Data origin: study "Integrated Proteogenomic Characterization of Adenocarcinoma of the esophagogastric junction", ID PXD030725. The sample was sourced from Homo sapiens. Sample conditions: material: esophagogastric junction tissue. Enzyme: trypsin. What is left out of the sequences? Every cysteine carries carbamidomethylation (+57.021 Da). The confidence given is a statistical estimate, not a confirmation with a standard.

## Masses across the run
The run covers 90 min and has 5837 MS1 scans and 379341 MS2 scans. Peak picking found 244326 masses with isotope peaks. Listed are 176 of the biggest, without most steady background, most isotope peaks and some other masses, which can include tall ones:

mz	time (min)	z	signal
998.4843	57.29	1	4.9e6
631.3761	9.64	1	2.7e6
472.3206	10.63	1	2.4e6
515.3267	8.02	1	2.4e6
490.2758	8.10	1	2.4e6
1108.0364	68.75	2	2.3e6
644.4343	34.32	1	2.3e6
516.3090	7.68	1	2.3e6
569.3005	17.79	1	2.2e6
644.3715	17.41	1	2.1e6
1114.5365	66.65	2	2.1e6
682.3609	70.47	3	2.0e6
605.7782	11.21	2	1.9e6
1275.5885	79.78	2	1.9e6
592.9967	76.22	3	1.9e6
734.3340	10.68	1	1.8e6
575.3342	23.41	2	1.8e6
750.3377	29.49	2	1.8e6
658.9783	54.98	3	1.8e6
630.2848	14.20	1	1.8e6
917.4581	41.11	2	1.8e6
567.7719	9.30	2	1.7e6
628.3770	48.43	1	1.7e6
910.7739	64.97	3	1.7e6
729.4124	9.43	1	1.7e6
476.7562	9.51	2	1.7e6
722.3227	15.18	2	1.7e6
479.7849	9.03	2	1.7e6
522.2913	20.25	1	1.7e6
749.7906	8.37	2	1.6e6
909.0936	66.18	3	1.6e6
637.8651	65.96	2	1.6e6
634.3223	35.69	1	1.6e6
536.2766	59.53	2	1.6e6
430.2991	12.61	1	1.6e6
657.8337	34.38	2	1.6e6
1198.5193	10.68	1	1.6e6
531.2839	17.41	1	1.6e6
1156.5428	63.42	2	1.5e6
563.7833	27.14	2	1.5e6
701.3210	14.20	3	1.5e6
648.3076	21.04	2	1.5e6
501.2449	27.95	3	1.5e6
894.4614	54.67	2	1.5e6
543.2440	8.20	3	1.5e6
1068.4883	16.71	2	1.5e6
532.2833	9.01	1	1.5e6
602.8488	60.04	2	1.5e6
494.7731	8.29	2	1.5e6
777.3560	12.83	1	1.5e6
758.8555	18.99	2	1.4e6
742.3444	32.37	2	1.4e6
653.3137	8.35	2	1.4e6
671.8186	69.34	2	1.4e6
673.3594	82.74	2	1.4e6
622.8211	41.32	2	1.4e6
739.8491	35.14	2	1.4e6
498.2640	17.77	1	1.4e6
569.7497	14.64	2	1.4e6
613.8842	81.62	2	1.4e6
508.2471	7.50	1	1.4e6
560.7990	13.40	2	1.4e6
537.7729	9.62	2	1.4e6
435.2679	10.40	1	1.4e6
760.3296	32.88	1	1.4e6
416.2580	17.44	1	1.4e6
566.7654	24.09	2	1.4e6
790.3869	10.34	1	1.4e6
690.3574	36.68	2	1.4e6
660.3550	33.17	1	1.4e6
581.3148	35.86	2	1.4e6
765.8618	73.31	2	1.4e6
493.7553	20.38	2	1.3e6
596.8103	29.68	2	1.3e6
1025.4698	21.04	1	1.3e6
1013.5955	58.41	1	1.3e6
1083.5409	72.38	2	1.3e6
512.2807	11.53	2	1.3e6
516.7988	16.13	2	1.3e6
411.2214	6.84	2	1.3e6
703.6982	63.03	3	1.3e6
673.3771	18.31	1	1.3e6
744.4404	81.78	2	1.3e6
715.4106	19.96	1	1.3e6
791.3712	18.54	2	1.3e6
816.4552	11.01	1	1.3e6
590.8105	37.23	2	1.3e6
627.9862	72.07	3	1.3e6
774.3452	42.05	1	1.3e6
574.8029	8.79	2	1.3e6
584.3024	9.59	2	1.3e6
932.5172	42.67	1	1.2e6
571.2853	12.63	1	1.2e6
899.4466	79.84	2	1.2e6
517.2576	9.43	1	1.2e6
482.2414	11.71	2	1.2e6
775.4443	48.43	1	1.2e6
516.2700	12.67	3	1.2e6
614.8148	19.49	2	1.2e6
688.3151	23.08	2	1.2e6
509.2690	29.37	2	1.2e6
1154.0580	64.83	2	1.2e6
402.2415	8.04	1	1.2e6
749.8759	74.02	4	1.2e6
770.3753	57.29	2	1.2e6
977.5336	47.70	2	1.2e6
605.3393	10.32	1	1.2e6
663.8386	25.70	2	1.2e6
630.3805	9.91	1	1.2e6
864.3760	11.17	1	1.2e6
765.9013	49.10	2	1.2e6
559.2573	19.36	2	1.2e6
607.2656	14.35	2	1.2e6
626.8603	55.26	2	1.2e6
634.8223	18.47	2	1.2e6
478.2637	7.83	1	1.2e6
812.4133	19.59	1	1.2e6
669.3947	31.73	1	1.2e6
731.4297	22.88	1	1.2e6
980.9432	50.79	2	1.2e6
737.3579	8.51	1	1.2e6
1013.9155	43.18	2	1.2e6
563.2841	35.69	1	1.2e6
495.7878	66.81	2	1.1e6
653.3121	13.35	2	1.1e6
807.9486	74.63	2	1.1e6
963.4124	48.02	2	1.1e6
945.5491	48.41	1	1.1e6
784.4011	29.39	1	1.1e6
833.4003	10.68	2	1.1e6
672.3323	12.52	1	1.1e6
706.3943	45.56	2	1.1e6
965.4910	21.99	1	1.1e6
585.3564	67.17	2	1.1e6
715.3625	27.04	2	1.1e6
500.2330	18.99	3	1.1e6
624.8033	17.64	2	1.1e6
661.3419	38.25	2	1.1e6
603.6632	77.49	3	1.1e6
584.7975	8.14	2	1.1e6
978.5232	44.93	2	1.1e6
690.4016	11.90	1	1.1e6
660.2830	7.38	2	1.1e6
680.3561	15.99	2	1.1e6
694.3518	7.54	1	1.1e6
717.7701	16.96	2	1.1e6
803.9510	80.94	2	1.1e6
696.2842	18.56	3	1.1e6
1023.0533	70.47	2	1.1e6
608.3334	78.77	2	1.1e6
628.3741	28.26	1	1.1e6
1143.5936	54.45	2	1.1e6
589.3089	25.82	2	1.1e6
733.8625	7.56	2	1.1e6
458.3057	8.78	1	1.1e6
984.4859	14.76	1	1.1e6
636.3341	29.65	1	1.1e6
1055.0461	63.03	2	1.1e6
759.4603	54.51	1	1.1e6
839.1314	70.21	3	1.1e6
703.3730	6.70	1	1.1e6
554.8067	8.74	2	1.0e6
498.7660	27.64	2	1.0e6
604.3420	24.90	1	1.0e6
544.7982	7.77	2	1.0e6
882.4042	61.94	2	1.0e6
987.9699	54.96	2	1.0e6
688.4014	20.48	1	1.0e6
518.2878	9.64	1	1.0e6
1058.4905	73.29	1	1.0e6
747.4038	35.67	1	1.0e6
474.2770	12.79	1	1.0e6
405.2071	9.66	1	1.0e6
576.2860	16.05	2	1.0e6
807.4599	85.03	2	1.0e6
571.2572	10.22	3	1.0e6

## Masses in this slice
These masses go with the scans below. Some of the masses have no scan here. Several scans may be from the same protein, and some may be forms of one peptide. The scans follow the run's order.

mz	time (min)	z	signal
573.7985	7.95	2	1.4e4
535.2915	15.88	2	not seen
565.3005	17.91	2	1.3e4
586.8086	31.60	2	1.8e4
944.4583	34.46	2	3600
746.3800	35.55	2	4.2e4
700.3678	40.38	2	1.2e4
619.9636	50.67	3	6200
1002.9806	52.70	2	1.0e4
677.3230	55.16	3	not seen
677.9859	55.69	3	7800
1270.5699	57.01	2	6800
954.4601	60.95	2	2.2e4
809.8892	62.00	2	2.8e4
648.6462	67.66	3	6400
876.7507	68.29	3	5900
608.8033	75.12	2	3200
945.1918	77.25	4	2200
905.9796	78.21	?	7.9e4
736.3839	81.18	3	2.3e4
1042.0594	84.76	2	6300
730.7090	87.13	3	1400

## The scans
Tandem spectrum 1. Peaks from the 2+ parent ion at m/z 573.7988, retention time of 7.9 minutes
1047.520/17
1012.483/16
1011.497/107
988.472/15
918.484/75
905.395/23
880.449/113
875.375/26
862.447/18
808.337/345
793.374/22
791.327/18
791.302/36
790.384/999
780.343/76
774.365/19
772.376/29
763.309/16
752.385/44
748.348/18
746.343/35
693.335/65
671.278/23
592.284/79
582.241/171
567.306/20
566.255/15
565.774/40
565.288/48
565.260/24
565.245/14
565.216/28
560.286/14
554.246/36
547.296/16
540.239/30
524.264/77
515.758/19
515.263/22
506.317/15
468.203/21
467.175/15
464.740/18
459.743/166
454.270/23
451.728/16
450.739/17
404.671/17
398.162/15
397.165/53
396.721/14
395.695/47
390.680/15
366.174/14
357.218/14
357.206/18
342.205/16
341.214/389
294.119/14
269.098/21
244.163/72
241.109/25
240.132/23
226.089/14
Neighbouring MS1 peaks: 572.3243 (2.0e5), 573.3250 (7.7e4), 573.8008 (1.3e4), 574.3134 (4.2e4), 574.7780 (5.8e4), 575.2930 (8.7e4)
Ion assignments: 592.284 -> y5; 693.335 -> y6; 790.384 -> y7; 395.695 -> y7²⁺; 918.484 -> y8; 459.743 -> y8²⁺; 1047.520 -> y9; 524.264 -> y9²⁺; 357.218 -> b3; 454.270 -> b4; 772.376 -> y7-H2O; 450.739 -> y8-H2O²⁺; 515.263 -> y9-H2O²⁺; 515.758 -> y9-NH3²⁺; 565.288 -> precursor-NH3²⁺
First choice: VEKPTMQASR
Confidence: 99%
Could also be: none in contention
Looks chimeric with: HMQANPEPPK (2+, m/z 574.77): 244.163 -> y2; 341.214 -> y3; 397.165 -> b3; 468.203 -> b4; 582.241 -> b5; 808.337 -> b7; 880.449 -> y8; 905.395 -> b8

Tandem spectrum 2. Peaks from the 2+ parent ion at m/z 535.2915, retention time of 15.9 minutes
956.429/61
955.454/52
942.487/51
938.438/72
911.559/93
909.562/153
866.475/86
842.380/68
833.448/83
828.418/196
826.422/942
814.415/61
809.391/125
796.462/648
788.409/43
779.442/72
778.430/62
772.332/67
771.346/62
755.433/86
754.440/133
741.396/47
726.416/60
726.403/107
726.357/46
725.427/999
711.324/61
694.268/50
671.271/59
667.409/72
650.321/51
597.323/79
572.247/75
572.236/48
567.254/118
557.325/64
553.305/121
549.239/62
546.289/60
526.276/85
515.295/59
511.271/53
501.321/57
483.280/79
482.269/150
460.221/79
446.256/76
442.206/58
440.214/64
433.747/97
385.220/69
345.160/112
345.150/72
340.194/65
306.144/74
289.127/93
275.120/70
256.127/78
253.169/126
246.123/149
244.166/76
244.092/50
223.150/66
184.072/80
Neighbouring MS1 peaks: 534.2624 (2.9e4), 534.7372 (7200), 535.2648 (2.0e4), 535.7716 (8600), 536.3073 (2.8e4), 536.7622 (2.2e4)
Ion assignments: 244.166 -> y2; 515.295 -> y4; 725.427 -> y6; 796.462 -> y7; 909.562 -> y8; 345.160 -> b3; 442.206 -> b4; 826.422 -> b7; 779.442 -> y7-NH3; 809.391 -> b7-NH3; 246.123 -> a2; 385.220 -> int IRD; 482.269 -> int PIRD
First choice: CLAPIRDPK
Confidence: 99%
Could also be: none in contention

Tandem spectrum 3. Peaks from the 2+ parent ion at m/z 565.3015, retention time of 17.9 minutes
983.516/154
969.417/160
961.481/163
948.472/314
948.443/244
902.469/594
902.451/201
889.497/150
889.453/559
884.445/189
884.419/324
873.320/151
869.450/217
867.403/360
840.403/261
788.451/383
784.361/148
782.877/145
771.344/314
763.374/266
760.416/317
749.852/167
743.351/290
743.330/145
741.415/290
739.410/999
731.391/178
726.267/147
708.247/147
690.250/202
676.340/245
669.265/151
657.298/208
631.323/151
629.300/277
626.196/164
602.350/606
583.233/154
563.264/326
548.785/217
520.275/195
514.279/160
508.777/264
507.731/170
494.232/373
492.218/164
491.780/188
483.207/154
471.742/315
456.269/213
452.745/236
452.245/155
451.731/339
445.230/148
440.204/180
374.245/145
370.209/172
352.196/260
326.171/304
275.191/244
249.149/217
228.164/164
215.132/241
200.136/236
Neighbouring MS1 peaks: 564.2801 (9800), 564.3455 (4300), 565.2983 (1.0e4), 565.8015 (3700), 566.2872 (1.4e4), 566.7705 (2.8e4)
Ion assignments: 602.350 -> y5; 739.410 -> y6; 370.209 -> y6²⁺; 902.469 -> y7; 657.298 -> b5; 771.344 -> b6; 884.419 -> b7; 867.403 -> b7-NH3; 200.136 -> a2; 629.300 -> a5; 743.351 -> a6; 494.232 -> int HENI
First choice: NLYHENIVK
Confidence: 99%
Could also be: none in contention

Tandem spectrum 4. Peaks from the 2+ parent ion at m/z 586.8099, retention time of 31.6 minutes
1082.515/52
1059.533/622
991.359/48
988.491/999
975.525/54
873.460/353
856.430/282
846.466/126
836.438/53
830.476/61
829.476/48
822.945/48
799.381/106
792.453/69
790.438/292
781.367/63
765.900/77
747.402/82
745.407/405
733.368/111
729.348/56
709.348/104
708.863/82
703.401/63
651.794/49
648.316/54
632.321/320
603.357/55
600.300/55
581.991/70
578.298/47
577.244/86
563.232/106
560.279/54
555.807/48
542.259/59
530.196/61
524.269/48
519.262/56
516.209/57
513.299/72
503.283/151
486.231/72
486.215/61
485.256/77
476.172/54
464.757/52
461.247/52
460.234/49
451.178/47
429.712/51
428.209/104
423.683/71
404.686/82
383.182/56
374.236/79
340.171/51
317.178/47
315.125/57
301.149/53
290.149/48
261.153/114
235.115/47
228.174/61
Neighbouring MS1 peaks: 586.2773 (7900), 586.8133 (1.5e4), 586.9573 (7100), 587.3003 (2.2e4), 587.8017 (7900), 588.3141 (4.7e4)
Ion assignments: 261.153 -> y2; 374.236 -> y3; 503.283 -> y4; 632.321 -> y5; 745.407 -> y6; 873.460 -> y7; 988.491 -> y8; 1059.533 -> y9; 428.209 -> b4; 799.381 -> b7; 856.430 -> y7-NH3; 486.231 -> y8-NH3²⁺; 524.269 -> b5-NH3; 781.367 -> b7-H2O; 578.298 -> precursor-NH3²⁺; 485.256 -> int LEEL; 486.215 -> int DQLE
First choice: IADQLEELNK
Confidence: 99%
Could also be: none in contention

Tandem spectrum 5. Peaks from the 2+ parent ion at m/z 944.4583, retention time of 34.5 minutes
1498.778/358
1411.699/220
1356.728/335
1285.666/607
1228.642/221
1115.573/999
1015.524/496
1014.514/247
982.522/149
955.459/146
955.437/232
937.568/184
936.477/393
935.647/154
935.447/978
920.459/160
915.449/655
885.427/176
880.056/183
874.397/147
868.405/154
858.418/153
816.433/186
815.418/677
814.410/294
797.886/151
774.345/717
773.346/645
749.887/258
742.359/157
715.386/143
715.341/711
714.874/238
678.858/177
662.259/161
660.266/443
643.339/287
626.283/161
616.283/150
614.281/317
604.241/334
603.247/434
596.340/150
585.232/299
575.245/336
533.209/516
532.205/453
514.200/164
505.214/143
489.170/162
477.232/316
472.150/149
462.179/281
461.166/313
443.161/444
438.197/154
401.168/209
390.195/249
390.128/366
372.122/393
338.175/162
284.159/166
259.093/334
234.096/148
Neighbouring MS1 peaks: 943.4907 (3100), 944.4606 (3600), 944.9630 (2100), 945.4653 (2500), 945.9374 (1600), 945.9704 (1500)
Ion assignments: 390.195 -> y3; 477.232 -> y4; 614.281 -> y5; 715.341 -> y6; 814.410 -> y7; 915.449 -> y8; 1014.514 -> y9; 1115.573 -> y10; 1228.642 -> y11; 1285.666 -> y12; 643.339 -> y12²⁺; 1356.728 -> y13; 678.858 -> y13²⁺; 1498.778 -> y15; 749.887 -> y15²⁺; 815.418 -> y16²⁺; 259.093 -> b2; 390.128 -> b3; 461.166 -> b4; 532.205 -> b5; 603.247 -> b6; 660.266 -> b7; 773.346 -> b8; 874.397 -> b9; 1411.699 -> b14; 372.122 -> b3-H2O; 443.161 -> b4-H2O; 514.200 -> b5-H2O; 585.232 -> b6-H2O; 955.459 -> b10-H2O; 797.886 -> b16-H2O²⁺; 575.245 -> a6; 935.447 -> precursor-H2O²⁺
First choice: EEMAAAGLTVTVTHSNEK
Confidence: 99%
Could also be: none in contention

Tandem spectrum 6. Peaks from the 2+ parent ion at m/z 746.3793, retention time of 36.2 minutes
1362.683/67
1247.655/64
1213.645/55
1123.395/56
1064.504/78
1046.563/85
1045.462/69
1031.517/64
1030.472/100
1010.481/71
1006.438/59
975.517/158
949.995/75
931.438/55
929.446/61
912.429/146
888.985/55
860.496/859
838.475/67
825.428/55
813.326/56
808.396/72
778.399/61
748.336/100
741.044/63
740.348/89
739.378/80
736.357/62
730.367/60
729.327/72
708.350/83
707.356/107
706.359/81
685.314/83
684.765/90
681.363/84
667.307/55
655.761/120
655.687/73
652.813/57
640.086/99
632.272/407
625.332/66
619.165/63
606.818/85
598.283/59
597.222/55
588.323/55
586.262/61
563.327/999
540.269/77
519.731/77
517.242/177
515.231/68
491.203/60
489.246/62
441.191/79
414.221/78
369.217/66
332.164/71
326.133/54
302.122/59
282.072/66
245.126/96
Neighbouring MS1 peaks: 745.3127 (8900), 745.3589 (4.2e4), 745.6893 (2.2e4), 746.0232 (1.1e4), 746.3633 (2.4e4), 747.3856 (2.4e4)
Ion assignments: 369.217 -> y3; 563.327 -> y5; 860.496 -> y8; 975.517 -> y9; 1046.563 -> y10; 1247.655 -> y12; 332.164 -> b3; 517.242 -> b5; 632.272 -> b6; 729.327 -> b7; 929.446 -> b9; 912.429 -> b9-NH3; 489.246 -> a5
First choice: MISNADPSIPPPPR
Confidence: 99%
Could also be: none in contention

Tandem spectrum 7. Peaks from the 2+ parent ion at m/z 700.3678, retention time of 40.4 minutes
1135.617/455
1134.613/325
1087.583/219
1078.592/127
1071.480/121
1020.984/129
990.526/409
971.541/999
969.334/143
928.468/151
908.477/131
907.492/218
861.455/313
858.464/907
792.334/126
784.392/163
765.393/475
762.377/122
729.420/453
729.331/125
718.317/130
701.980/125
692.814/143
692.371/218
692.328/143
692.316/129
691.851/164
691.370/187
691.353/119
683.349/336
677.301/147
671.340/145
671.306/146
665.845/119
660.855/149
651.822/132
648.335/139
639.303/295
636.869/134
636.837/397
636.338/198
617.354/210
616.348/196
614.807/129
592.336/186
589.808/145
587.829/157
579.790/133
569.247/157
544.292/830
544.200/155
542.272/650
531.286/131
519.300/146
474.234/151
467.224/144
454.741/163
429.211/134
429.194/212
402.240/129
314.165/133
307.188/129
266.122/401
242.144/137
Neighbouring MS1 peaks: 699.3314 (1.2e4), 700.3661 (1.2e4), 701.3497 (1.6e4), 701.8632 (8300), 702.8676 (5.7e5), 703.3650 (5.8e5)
Ion assignments: 616.348 -> y6; 729.420 -> y7; 858.464 -> y8; 971.541 -> y9; 1134.613 -> y10; 636.338 -> y11²⁺; 266.122 -> b3; 429.194 -> b4; 542.272 -> b5; 671.306 -> b6; 784.392 -> b7; 691.370 -> precursor-H2O²⁺; 691.851 -> precursor-NH3²⁺; 1135.617 -> y10 isotope
First choice: AGHYLELGAEIAR
Confidence: 99%
Could also be: none in contention

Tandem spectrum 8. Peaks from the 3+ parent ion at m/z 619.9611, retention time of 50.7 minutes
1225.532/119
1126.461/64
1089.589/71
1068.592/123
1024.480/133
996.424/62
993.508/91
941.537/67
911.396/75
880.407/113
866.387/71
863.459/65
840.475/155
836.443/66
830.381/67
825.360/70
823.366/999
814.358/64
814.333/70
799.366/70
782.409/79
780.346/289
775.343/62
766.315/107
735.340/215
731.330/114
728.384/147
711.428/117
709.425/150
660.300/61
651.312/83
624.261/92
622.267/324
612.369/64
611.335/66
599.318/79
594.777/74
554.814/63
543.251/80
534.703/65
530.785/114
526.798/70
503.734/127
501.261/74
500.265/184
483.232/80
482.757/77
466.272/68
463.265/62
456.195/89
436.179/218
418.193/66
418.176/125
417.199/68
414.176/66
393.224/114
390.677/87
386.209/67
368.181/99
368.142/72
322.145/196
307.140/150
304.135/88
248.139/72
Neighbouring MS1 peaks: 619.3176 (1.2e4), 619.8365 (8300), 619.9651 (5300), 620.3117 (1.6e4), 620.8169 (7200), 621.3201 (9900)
Ion assignments: 307.140 -> y2; 436.179 -> y3; 622.267 -> y4; 735.340 -> y5; 368.181 -> y5²⁺; 866.387 -> y6; 1225.532 -> y9; 731.330 -> y11²⁺; 823.366 -> y13²⁺; 863.459 -> b8; 418.176 -> y3-H2O; 814.358 -> y13-H2O²⁺
First choice: VLPSHVTEEMLWECK
Confidence: 99%
Could also be: none in contention

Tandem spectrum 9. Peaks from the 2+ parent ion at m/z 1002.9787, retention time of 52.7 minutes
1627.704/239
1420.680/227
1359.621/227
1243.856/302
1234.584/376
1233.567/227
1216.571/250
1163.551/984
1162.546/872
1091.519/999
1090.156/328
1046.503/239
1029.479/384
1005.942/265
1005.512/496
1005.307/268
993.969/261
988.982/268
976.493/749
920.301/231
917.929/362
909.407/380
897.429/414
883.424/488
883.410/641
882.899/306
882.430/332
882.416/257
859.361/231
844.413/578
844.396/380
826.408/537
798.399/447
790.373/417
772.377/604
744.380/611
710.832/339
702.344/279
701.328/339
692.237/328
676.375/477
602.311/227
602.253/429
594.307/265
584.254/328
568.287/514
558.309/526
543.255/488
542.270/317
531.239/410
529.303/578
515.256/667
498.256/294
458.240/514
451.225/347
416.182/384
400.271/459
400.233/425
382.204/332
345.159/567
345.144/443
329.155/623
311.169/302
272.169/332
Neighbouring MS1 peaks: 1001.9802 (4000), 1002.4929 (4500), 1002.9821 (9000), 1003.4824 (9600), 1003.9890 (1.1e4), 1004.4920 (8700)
Ion assignments: 272.169 -> y2; 400.271 -> y3; 529.303 -> y4; 676.375 -> y5; 976.493 -> y8; 1091.519 -> y9; 1162.546 -> y10; 1233.567 -> y11; 882.416 -> y15²⁺; 917.929 -> y16²⁺; 515.256 -> b5; 772.377 -> b7; 1029.479 -> b10; 1216.571 -> y11-NH3; 701.328 -> y12-H2O²⁺; 909.407 -> y16-NH3²⁺; 568.287 -> b6-H2O; 744.380 -> a7; 993.969 -> precursor-H2O²⁺; 531.239 -> int WSAW; 1163.551 -> y10 isotope
First choice: VAAWSAWAADQGDFEKPR
Confidence: 99%
Could also be: none in contention

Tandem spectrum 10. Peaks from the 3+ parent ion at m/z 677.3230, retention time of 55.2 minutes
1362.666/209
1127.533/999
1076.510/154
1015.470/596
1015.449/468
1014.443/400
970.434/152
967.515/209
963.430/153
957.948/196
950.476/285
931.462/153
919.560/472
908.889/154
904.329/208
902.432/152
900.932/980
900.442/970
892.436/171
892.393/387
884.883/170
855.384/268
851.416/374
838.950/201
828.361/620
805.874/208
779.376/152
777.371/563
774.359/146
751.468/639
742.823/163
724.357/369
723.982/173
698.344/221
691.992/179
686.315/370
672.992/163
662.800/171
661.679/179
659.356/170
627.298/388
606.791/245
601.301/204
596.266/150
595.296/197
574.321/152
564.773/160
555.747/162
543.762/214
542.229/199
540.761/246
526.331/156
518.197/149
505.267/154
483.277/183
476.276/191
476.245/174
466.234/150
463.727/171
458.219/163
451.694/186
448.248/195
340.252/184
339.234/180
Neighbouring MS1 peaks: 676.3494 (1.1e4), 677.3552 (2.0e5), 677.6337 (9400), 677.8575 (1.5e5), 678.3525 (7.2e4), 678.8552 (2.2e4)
Ion assignments: 476.276 -> y4; 777.371 -> y7; 892.393 -> y8; 963.430 -> y9; 1076.510 -> y10; 900.442 -> y16²⁺; 855.384 -> b7; 627.298 -> b11²⁺; 828.361 -> b15²⁺; 1015.470 -> precursor²⁺
First choice: TEPGFHWVIADGEDTTVR
Confidence: 90%
Could also be: none in contention

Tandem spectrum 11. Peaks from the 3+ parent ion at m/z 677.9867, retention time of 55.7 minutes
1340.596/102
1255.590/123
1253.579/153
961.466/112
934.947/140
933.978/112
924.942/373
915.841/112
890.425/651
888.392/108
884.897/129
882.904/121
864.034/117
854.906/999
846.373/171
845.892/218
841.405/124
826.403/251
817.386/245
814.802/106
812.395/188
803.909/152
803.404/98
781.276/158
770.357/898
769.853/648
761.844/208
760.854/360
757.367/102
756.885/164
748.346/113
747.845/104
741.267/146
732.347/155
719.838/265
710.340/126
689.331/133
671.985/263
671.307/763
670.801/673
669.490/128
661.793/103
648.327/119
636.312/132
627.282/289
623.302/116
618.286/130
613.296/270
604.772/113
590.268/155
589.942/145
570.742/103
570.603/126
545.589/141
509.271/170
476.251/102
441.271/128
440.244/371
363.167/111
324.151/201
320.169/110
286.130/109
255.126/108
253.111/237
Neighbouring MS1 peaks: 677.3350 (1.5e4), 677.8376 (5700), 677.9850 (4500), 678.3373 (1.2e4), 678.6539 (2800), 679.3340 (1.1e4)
Ion assignments: 324.151 -> y3; 627.282 -> b5; 570.742 -> b9²⁺; 1253.579 -> b10; 1340.596 -> b11; 670.801 -> b11²⁺; 769.853 -> b13²⁺; 826.403 -> b14²⁺; 854.906 -> b15²⁺; 890.425 -> b16²⁺; 363.167 -> y4-H2O; 476.251 -> y5-H2O; 884.897 -> y16-NH3²⁺; 618.286 -> b10-H2O²⁺; 661.793 -> b11-H2O²⁺; 760.854 -> b13-H2O²⁺; 817.386 -> b14-H2O²⁺; 845.892 -> b15-H2O²⁺; 924.942 -> b17-H2O²⁺; 671.985 -> precursor-H2O³⁺; 671.307 -> b11²⁺ isotope; 770.357 -> b13²⁺ isotope
First choice: FVQDHFDHNISPTIGASF
Confidence: 90%
Could also be: none in contention

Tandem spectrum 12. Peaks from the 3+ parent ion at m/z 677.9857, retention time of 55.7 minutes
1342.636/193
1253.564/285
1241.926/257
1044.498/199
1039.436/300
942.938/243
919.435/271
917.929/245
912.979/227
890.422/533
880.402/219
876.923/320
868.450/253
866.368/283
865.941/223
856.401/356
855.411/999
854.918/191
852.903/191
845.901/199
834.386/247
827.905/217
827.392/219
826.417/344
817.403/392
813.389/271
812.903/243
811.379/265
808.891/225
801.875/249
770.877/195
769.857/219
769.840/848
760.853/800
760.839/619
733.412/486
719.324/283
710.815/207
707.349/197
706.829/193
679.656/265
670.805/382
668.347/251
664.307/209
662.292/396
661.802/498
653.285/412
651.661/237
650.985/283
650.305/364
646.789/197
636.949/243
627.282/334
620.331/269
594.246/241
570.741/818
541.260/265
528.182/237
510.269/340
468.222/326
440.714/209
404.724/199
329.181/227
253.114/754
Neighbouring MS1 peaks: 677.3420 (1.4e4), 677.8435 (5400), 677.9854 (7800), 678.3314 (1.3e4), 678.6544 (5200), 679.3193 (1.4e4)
Same precursor as scan 11 and at about the same time. Shared peaks include that scan's b5, b9²⁺, b10, b11²⁺, b13²⁺, b15²⁺ and b16²⁺.
Ion assignments: 253.114 -> y2; 942.938 -> y17²⁺; 627.282 -> b5; 570.741 -> b9²⁺; 1253.564 -> b10; 670.805 -> b11²⁺; 719.324 -> b12²⁺; 769.857 -> b13²⁺; 854.918 -> b15²⁺; 890.422 -> b16²⁺; 661.802 -> b11-H2O²⁺; 662.292 -> b11-NH3²⁺; 710.815 -> b12-NH3²⁺; 760.853 -> b13-H2O²⁺; 845.901 -> b15-H2O²⁺; 329.181 -> int IGAS
First choice: FVQDHFDHNISPTIGASF
Confidence: 99%
Could also be: none in contention

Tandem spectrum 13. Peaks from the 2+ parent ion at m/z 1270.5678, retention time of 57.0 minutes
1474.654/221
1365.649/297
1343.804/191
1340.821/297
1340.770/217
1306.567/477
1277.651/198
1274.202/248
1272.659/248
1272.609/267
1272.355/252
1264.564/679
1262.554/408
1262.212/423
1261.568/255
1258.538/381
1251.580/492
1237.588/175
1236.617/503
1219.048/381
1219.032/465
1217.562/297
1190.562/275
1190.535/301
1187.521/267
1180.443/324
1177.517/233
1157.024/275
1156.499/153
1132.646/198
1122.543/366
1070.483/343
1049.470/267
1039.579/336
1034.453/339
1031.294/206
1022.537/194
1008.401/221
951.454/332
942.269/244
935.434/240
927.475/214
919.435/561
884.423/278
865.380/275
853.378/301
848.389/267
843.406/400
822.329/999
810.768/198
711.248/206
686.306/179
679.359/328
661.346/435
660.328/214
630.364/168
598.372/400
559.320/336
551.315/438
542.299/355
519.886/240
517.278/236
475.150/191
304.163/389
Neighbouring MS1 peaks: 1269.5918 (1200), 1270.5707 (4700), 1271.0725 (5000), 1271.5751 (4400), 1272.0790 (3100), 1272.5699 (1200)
Ion assignments: 304.163 -> y2; 822.329 -> y6; 935.434 -> y7; 1049.470 -> y8; 1177.517 -> y9; 1306.567 -> y10; 1157.024 -> y19²⁺; 559.320 -> b5; 630.364 -> b6; 919.435 -> b8; 1034.453 -> b9; 542.299 -> b5-NH3; 1217.562 -> b11-NH3; 1474.654 -> b13-NH3; 1261.568 -> precursor-H2O²⁺
First choice: VQAFLAECDTVEQNICQETER
Confidence: 99%
Could also be: none in contention

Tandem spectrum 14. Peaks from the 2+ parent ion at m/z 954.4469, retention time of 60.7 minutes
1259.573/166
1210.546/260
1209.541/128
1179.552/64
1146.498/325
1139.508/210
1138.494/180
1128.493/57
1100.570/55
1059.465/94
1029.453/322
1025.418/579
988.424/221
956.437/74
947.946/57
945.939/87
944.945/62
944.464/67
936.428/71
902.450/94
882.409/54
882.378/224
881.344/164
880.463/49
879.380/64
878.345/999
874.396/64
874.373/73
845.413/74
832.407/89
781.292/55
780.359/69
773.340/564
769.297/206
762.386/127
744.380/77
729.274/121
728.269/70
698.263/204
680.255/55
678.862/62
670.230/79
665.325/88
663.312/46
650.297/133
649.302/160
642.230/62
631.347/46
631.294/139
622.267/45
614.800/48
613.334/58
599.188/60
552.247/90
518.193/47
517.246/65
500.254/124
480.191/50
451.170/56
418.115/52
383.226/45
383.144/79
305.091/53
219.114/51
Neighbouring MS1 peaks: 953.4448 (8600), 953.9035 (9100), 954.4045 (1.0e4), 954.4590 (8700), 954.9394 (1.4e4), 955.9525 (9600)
Ion assignments: 773.340 -> y6; 988.424 -> y8; 1059.465 -> y9; 1146.498 -> y10; 1259.573 -> y11; 845.413 -> y15²⁺; 649.302 -> b6; 762.386 -> b7; 1128.493 -> y10-H2O; 631.294 -> b6-H2O; 744.380 -> b7-H2O; 902.450 -> b9-H2O
First choice: SMVMSLLSANTPEEDQR
Confidence: 90%
Could also be: none in contention
Looks chimeric with: GCSMYVALFPCNECAK (2+, m/z 953.90): 305.091 -> b3; 698.263 -> b6; 769.297 -> b7; 781.292 -> y6; 878.345 -> y7; 882.378 -> b8; 1025.418 -> y8; 1029.453 -> b9; 1138.494 -> y9; 1209.541 -> y10

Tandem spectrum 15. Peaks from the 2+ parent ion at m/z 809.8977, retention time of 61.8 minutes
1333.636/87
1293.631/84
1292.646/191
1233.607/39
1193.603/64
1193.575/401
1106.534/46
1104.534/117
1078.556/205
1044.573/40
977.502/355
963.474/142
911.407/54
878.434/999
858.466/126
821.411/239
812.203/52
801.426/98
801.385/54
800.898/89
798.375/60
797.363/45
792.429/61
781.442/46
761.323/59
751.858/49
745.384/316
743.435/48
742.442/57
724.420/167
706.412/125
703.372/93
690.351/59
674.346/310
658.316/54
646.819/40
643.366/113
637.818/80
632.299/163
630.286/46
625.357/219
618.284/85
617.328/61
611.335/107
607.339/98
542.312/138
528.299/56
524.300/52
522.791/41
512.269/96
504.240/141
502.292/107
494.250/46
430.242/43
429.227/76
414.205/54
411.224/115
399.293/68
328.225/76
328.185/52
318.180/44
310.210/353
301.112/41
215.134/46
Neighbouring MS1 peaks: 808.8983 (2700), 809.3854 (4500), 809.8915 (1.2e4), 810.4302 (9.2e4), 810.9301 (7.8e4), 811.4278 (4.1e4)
Ion assignments: 504.240 -> y4; 632.299 -> y5; 745.384 -> y6; 858.466 -> y7; 1104.534 -> y9; 1333.636 -> y11; 630.286 -> b5; 761.323 -> b6; 658.316 -> y11-H2O²⁺; 800.898 -> precursor-H2O²⁺; 801.385 -> precursor-NH3²⁺
First choice: VWTQDMILQVDDR
Confidence: 99%
Could also be: none in contention
Looks chimeric with: LTIVDTVGFGDQINK (2+, m/z 810.43): 617.328 -> y5; 643.366 -> b6; 674.346 -> y6; 821.411 -> y7; 878.434 -> y8; 977.502 -> y9; 1078.556 -> y10; 1193.575 -> y11; 1292.646 -> y12

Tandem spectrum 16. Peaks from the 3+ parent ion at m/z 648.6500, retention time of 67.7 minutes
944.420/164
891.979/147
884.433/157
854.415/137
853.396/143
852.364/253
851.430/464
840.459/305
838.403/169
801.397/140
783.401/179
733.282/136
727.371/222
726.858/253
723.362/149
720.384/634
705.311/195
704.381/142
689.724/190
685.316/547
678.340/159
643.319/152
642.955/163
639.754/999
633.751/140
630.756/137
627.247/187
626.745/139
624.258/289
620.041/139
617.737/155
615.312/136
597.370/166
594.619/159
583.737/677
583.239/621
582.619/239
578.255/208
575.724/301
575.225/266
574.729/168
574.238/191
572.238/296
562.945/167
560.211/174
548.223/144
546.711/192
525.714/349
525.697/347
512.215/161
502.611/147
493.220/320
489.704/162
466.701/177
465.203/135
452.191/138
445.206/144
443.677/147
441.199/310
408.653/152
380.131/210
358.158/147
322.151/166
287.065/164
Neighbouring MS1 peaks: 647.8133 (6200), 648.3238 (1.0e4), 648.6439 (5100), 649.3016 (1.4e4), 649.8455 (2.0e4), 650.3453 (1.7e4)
Ion assignments: 720.384 -> y6; 851.430 -> y7; 380.131 -> b3; 493.220 -> b4; 624.258 -> b5; 852.364 -> b7
First choice: (pyro)-QMHLMIDQLMAHSHLR
Confidence: 90%
Could also be: none in contention

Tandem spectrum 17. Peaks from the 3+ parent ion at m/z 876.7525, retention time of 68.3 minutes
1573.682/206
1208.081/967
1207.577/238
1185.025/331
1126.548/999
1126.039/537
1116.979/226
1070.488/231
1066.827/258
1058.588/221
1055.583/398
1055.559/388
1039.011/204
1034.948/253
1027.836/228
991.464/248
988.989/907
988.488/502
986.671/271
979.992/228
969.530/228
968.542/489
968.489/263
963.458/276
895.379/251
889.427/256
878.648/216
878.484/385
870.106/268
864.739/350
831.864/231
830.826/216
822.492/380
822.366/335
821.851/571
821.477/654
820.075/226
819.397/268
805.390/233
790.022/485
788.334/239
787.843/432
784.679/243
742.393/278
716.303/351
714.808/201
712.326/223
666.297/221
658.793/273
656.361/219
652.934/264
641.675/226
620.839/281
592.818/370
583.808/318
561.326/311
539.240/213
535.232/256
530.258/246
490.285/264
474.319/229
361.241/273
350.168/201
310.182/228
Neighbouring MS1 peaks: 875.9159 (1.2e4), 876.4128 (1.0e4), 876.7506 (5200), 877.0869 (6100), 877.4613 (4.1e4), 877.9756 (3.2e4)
Ion assignments: 361.241 -> y3; 490.285 -> y4; 561.326 -> y5; 821.477 -> y7; 968.542 -> y8; 1055.583 -> y9; 656.361 -> y11²⁺; 889.427 -> y15²⁺; 988.488 -> y17²⁺; 1039.011 -> y18²⁺; 1126.039 -> y20²⁺; 1207.577 -> y21²⁺; 805.390 -> y21³⁺; 1573.682 -> b14; 1185.025 -> b21²⁺; 583.808 -> y10-NH3²⁺; 979.992 -> y17-NH3²⁺; 714.808 -> b13-NH3²⁺; 821.851 -> b15-H2O²⁺; 895.379 -> b16-H2O²⁺; 350.168 -> a3; 988.989 -> y17²⁺ isotope; 1126.548 -> y20²⁺ isotope
First choice: DVYSSTPTHDDVQQSFFLAETLK
Confidence: 99%
Could also be: none in contention

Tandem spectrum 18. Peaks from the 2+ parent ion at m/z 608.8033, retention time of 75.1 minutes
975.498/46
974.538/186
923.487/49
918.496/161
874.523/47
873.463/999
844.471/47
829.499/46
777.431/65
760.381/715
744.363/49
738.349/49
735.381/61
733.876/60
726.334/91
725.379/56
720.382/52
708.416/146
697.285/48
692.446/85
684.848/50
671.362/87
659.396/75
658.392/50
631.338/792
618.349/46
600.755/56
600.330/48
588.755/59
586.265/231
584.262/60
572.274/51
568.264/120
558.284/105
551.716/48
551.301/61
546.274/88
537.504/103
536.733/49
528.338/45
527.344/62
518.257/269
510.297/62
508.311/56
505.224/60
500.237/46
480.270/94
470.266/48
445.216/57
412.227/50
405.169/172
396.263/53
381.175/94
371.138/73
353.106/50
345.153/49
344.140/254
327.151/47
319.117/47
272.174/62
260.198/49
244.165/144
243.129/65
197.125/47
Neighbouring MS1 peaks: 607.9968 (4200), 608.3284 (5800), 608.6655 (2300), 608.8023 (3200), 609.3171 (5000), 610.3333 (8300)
Ion assignments: 405.169 -> y3; 518.257 -> y4; 631.338 -> y5; 760.381 -> y6; 873.463 -> y7; 551.301 -> y9²⁺; 344.140 -> b3; 586.265 -> b5; 500.237 -> y4-H2O; 568.264 -> b5-H2O
First choice: DDILEILDDR
Confidence: 99%
Could also be: none in contention

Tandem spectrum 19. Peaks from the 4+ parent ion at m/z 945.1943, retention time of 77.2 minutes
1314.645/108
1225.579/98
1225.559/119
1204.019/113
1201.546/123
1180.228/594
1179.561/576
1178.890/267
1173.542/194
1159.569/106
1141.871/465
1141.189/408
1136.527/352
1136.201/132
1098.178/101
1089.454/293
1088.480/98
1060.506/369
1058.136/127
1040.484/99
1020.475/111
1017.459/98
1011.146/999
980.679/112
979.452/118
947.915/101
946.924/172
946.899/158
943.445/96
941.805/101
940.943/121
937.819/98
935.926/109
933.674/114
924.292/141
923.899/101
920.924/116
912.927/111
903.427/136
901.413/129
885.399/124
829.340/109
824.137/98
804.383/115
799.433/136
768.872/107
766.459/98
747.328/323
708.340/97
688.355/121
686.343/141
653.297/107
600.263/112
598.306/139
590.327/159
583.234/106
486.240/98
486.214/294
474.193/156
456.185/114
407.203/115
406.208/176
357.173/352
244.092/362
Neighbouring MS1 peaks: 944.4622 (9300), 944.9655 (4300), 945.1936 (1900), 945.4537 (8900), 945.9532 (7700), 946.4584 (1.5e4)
Ion assignments: 406.208 -> y3; 590.327 -> y5; 885.399 -> y15²⁺; 1011.146 -> y26³⁺; 1098.178 -> y28³⁺; 1141.189 -> y29³⁺; 1178.890 -> y30³⁺; 244.092 -> b2; 357.173 -> b3; 486.214 -> b4; 600.263 -> b5; 747.328 -> b6; 583.234 -> b5-NH3; 946.924 -> b16-NH3²⁺; 1173.542 -> b20-H2O²⁺; 940.943 -> precursor-NH3⁴⁺
First choice: NELENFPLNTIQHCQAVMHSCSYDSVLALVCK
Confidence: 90%
Could also be: none in contention

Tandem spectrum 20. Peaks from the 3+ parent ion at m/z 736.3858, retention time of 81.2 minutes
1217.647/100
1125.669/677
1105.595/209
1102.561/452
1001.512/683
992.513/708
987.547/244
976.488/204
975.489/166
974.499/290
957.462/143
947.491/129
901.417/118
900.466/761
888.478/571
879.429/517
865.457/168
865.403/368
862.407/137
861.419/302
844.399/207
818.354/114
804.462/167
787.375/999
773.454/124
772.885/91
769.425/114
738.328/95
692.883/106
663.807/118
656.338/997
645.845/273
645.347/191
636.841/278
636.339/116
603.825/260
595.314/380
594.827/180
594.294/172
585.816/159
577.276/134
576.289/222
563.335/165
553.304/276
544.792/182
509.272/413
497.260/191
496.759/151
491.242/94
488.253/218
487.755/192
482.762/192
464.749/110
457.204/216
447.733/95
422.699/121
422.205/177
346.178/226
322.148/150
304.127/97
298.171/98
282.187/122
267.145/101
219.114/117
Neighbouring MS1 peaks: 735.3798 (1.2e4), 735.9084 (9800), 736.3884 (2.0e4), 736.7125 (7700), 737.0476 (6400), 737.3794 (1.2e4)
Ion assignments: 509.272 -> y4; 656.338 -> y5; 787.375 -> y6; 900.466 -> y7; 1001.512 -> y8; 1102.561 -> y9; 594.294 -> b6; 346.178 -> b7²⁺; 879.429 -> b9; 992.513 -> b10; 496.759 -> b10²⁺; 1105.595 -> b11; 553.304 -> b11²⁺; 603.825 -> b12²⁺; 576.289 -> b6-H2O; 577.276 -> b6-NH3; 861.419 -> b9-H2O; 862.407 -> b9-NH3; 974.499 -> b10-H2O; 975.489 -> b10-NH3; 487.755 -> b10-H2O²⁺; 488.253 -> b10-NH3²⁺; 544.792 -> b11-NH3²⁺; 594.827 -> b12-H2O²⁺; 595.314 -> b12-NH3²⁺; 645.347 -> b13-H2O²⁺; 645.845 -> b13-NH3²⁺; 322.148 -> int HSP; 976.488 -> b10-NH3 isotope
First choice: QLGAHSPSTLLTTLMFFNTK
Confidence: 99%
Could also be: none in contention

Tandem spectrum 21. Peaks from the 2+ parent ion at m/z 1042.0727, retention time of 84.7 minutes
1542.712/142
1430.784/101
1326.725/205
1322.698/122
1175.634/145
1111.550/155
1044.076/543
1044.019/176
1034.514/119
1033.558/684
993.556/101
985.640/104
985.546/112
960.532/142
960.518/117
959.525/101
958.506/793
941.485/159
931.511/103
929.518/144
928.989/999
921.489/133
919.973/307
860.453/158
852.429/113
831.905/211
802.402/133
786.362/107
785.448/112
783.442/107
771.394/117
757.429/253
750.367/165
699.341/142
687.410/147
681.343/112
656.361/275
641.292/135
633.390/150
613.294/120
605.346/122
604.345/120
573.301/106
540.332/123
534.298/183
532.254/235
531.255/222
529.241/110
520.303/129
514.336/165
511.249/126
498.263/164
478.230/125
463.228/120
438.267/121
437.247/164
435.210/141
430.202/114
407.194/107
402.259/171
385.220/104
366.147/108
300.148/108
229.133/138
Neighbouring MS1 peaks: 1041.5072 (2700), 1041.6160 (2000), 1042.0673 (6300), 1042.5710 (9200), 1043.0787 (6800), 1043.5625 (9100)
Ion assignments: 604.345 -> y5; 958.506 -> y8; 1326.725 -> y12; 928.989 -> y17²⁺; 985.546 -> y18²⁺; 757.429 -> b7; 941.485 -> y8-NH3; 919.973 -> y17-H2O²⁺; 1033.558 -> precursor-NH3²⁺; 531.255 -> int PAFNT
First choice: LLPAFNTPTGIPWAMVNLK
Confidence: 90%
Could also be: none in contention

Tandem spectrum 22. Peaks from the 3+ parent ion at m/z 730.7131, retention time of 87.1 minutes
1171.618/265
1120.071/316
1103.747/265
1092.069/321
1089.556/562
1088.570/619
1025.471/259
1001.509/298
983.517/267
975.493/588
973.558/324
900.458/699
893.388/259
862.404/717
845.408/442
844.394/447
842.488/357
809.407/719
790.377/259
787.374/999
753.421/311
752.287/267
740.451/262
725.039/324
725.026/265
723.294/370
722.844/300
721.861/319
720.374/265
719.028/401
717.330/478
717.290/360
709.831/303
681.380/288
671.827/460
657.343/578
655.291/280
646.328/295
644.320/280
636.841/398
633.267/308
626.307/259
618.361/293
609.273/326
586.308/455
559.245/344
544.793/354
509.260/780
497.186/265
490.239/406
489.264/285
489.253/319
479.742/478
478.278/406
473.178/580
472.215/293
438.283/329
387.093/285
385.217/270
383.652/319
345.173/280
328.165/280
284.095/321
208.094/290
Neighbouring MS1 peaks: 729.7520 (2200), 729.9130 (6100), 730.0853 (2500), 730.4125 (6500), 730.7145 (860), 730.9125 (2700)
Compared with scan 20, this peptide measures about 17.02 Da lighter. Shared peaks include that scan's y6, y7 and y8. Shifted by that mass, divided by the ion's charge: scan 20's b9 to 862.404, b10 to 975.493, b11 to 1088.570, b11²⁺ to 544.793.
Ion assignments: 787.374 -> y6; 900.458 -> y7; 1001.509 -> y8; 983.517 -> y18²⁺; 490.239 -> b5; 862.404 -> b9; 975.493 -> b10; 1088.570 -> b11; 544.793 -> b11²⁺; 345.173 -> y3-NH3; 208.094 -> b2-NH3; 844.394 -> b9-H2O; 479.742 -> b10-NH3²⁺; 1171.618 -> b12-H2O; 586.308 -> b12-H2O²⁺; 636.841 -> b13-H2O²⁺; 725.039 -> precursor-NH3³⁺
First choice: (pyro)-QLGAHSPSTLLTTLMFFNTK
Confidence: 90%
Could also be: none in contention

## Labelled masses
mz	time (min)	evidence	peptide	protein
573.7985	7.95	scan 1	VEKPTMQASR	RAB31
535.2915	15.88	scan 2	CLAPIRDPK	JAK1
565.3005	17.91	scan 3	NLYHENIVK	JAK1
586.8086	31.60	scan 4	IADQLEELNK	BAG1
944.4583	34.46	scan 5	EEMAAAGLTVTVTHSNEK	BAG1
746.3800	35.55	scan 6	MISNADPSIPPPPR	EPS8
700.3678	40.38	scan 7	AGHYLELGAEIAR	MAN1A2
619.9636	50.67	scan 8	VLPSHVTEEMLWECK	QRICH1
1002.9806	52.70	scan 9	VAAWSAWAADQGDFEKPR	EPS8
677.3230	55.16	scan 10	TEPGFHWVIADGEDTTVR	DNASE1L1
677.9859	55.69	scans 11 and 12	FVQDHFDHNISPTIGASF	RAB31
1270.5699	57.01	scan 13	VQAFLAECDTVEQNICQETER	BAG1
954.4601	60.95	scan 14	SMVMSLLSANTPEEDQR	SMG9
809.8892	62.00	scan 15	VWTQDMILQVDDR	EPS8
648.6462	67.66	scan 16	(pyro)-QMHLMIDQLMAHSHLR	SMG9
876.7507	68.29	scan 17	DVYSSTPTHDDVQQSFFLAETLK	MAN1A2
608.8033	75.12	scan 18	DDILEILDDR	EPS8
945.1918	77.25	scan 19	NELENFPLNTIQHCQAVMHSCSYDSVLALVCK	EPS8
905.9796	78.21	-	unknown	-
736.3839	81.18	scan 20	QLGAHSPSTLLTTLMFFNTK	QRICH1
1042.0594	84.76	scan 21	LLPAFNTPTGIPWAMVNLK	MAN1A2
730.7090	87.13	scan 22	(pyro)-QLGAHSPSTLLTTLMFFNTK	QRICH1

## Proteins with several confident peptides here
- Scans 1, 11 and 12: 2 peptides of Ras-related protein Rab-31 (RAB31, Q13636). These scans cover residues 26-43 and 183-192 of its 195 residues.
- Scans 2 and 3: 2 peptides of Tyrosine-protein kinase JAK1 (JAK1, P23458). These scans cover residues 169-177 and 931-939 of its 1154 residues.
- Scans 4, 5 and 13: 3 peptides of BAG family molecular chaperone regulator 1 (BAG1, Q99933). These scans cover residues 137-154, 243-252 and 315-335 of its 345 residues.
- Scans 6, 9, 15, 18 and 19: 5 peptides of Epidermal growth factor receptor kinase substrate 8 (EPS8, Q12929). These scans cover residues 100-112, 123-154, 201-214, 233-250 and 555-564 of its 822 residues.
- Scans 7, 17 and 21: 3 peptides of Mannosyl-oligosaccharide 1,2-alpha-mannosidase IB (MAN1A2, O60476). These scans cover residues 298-316, 480-492 and 576-598 of its 641 residues.
- Scans 8, 20 and 22: 2 peptides of Transcriptional regulator QRICH1 (QRICH1, Q2TAL8). These scans cover residues 598-632 of its 776 residues.
- Scans 14 and 16: 2 peptides of Nonsense-mediated mRNA decay factor SMG9 (SMG9, Q9H0W8). These scans cover residues 218-234 and 386-401 of its 520 residues.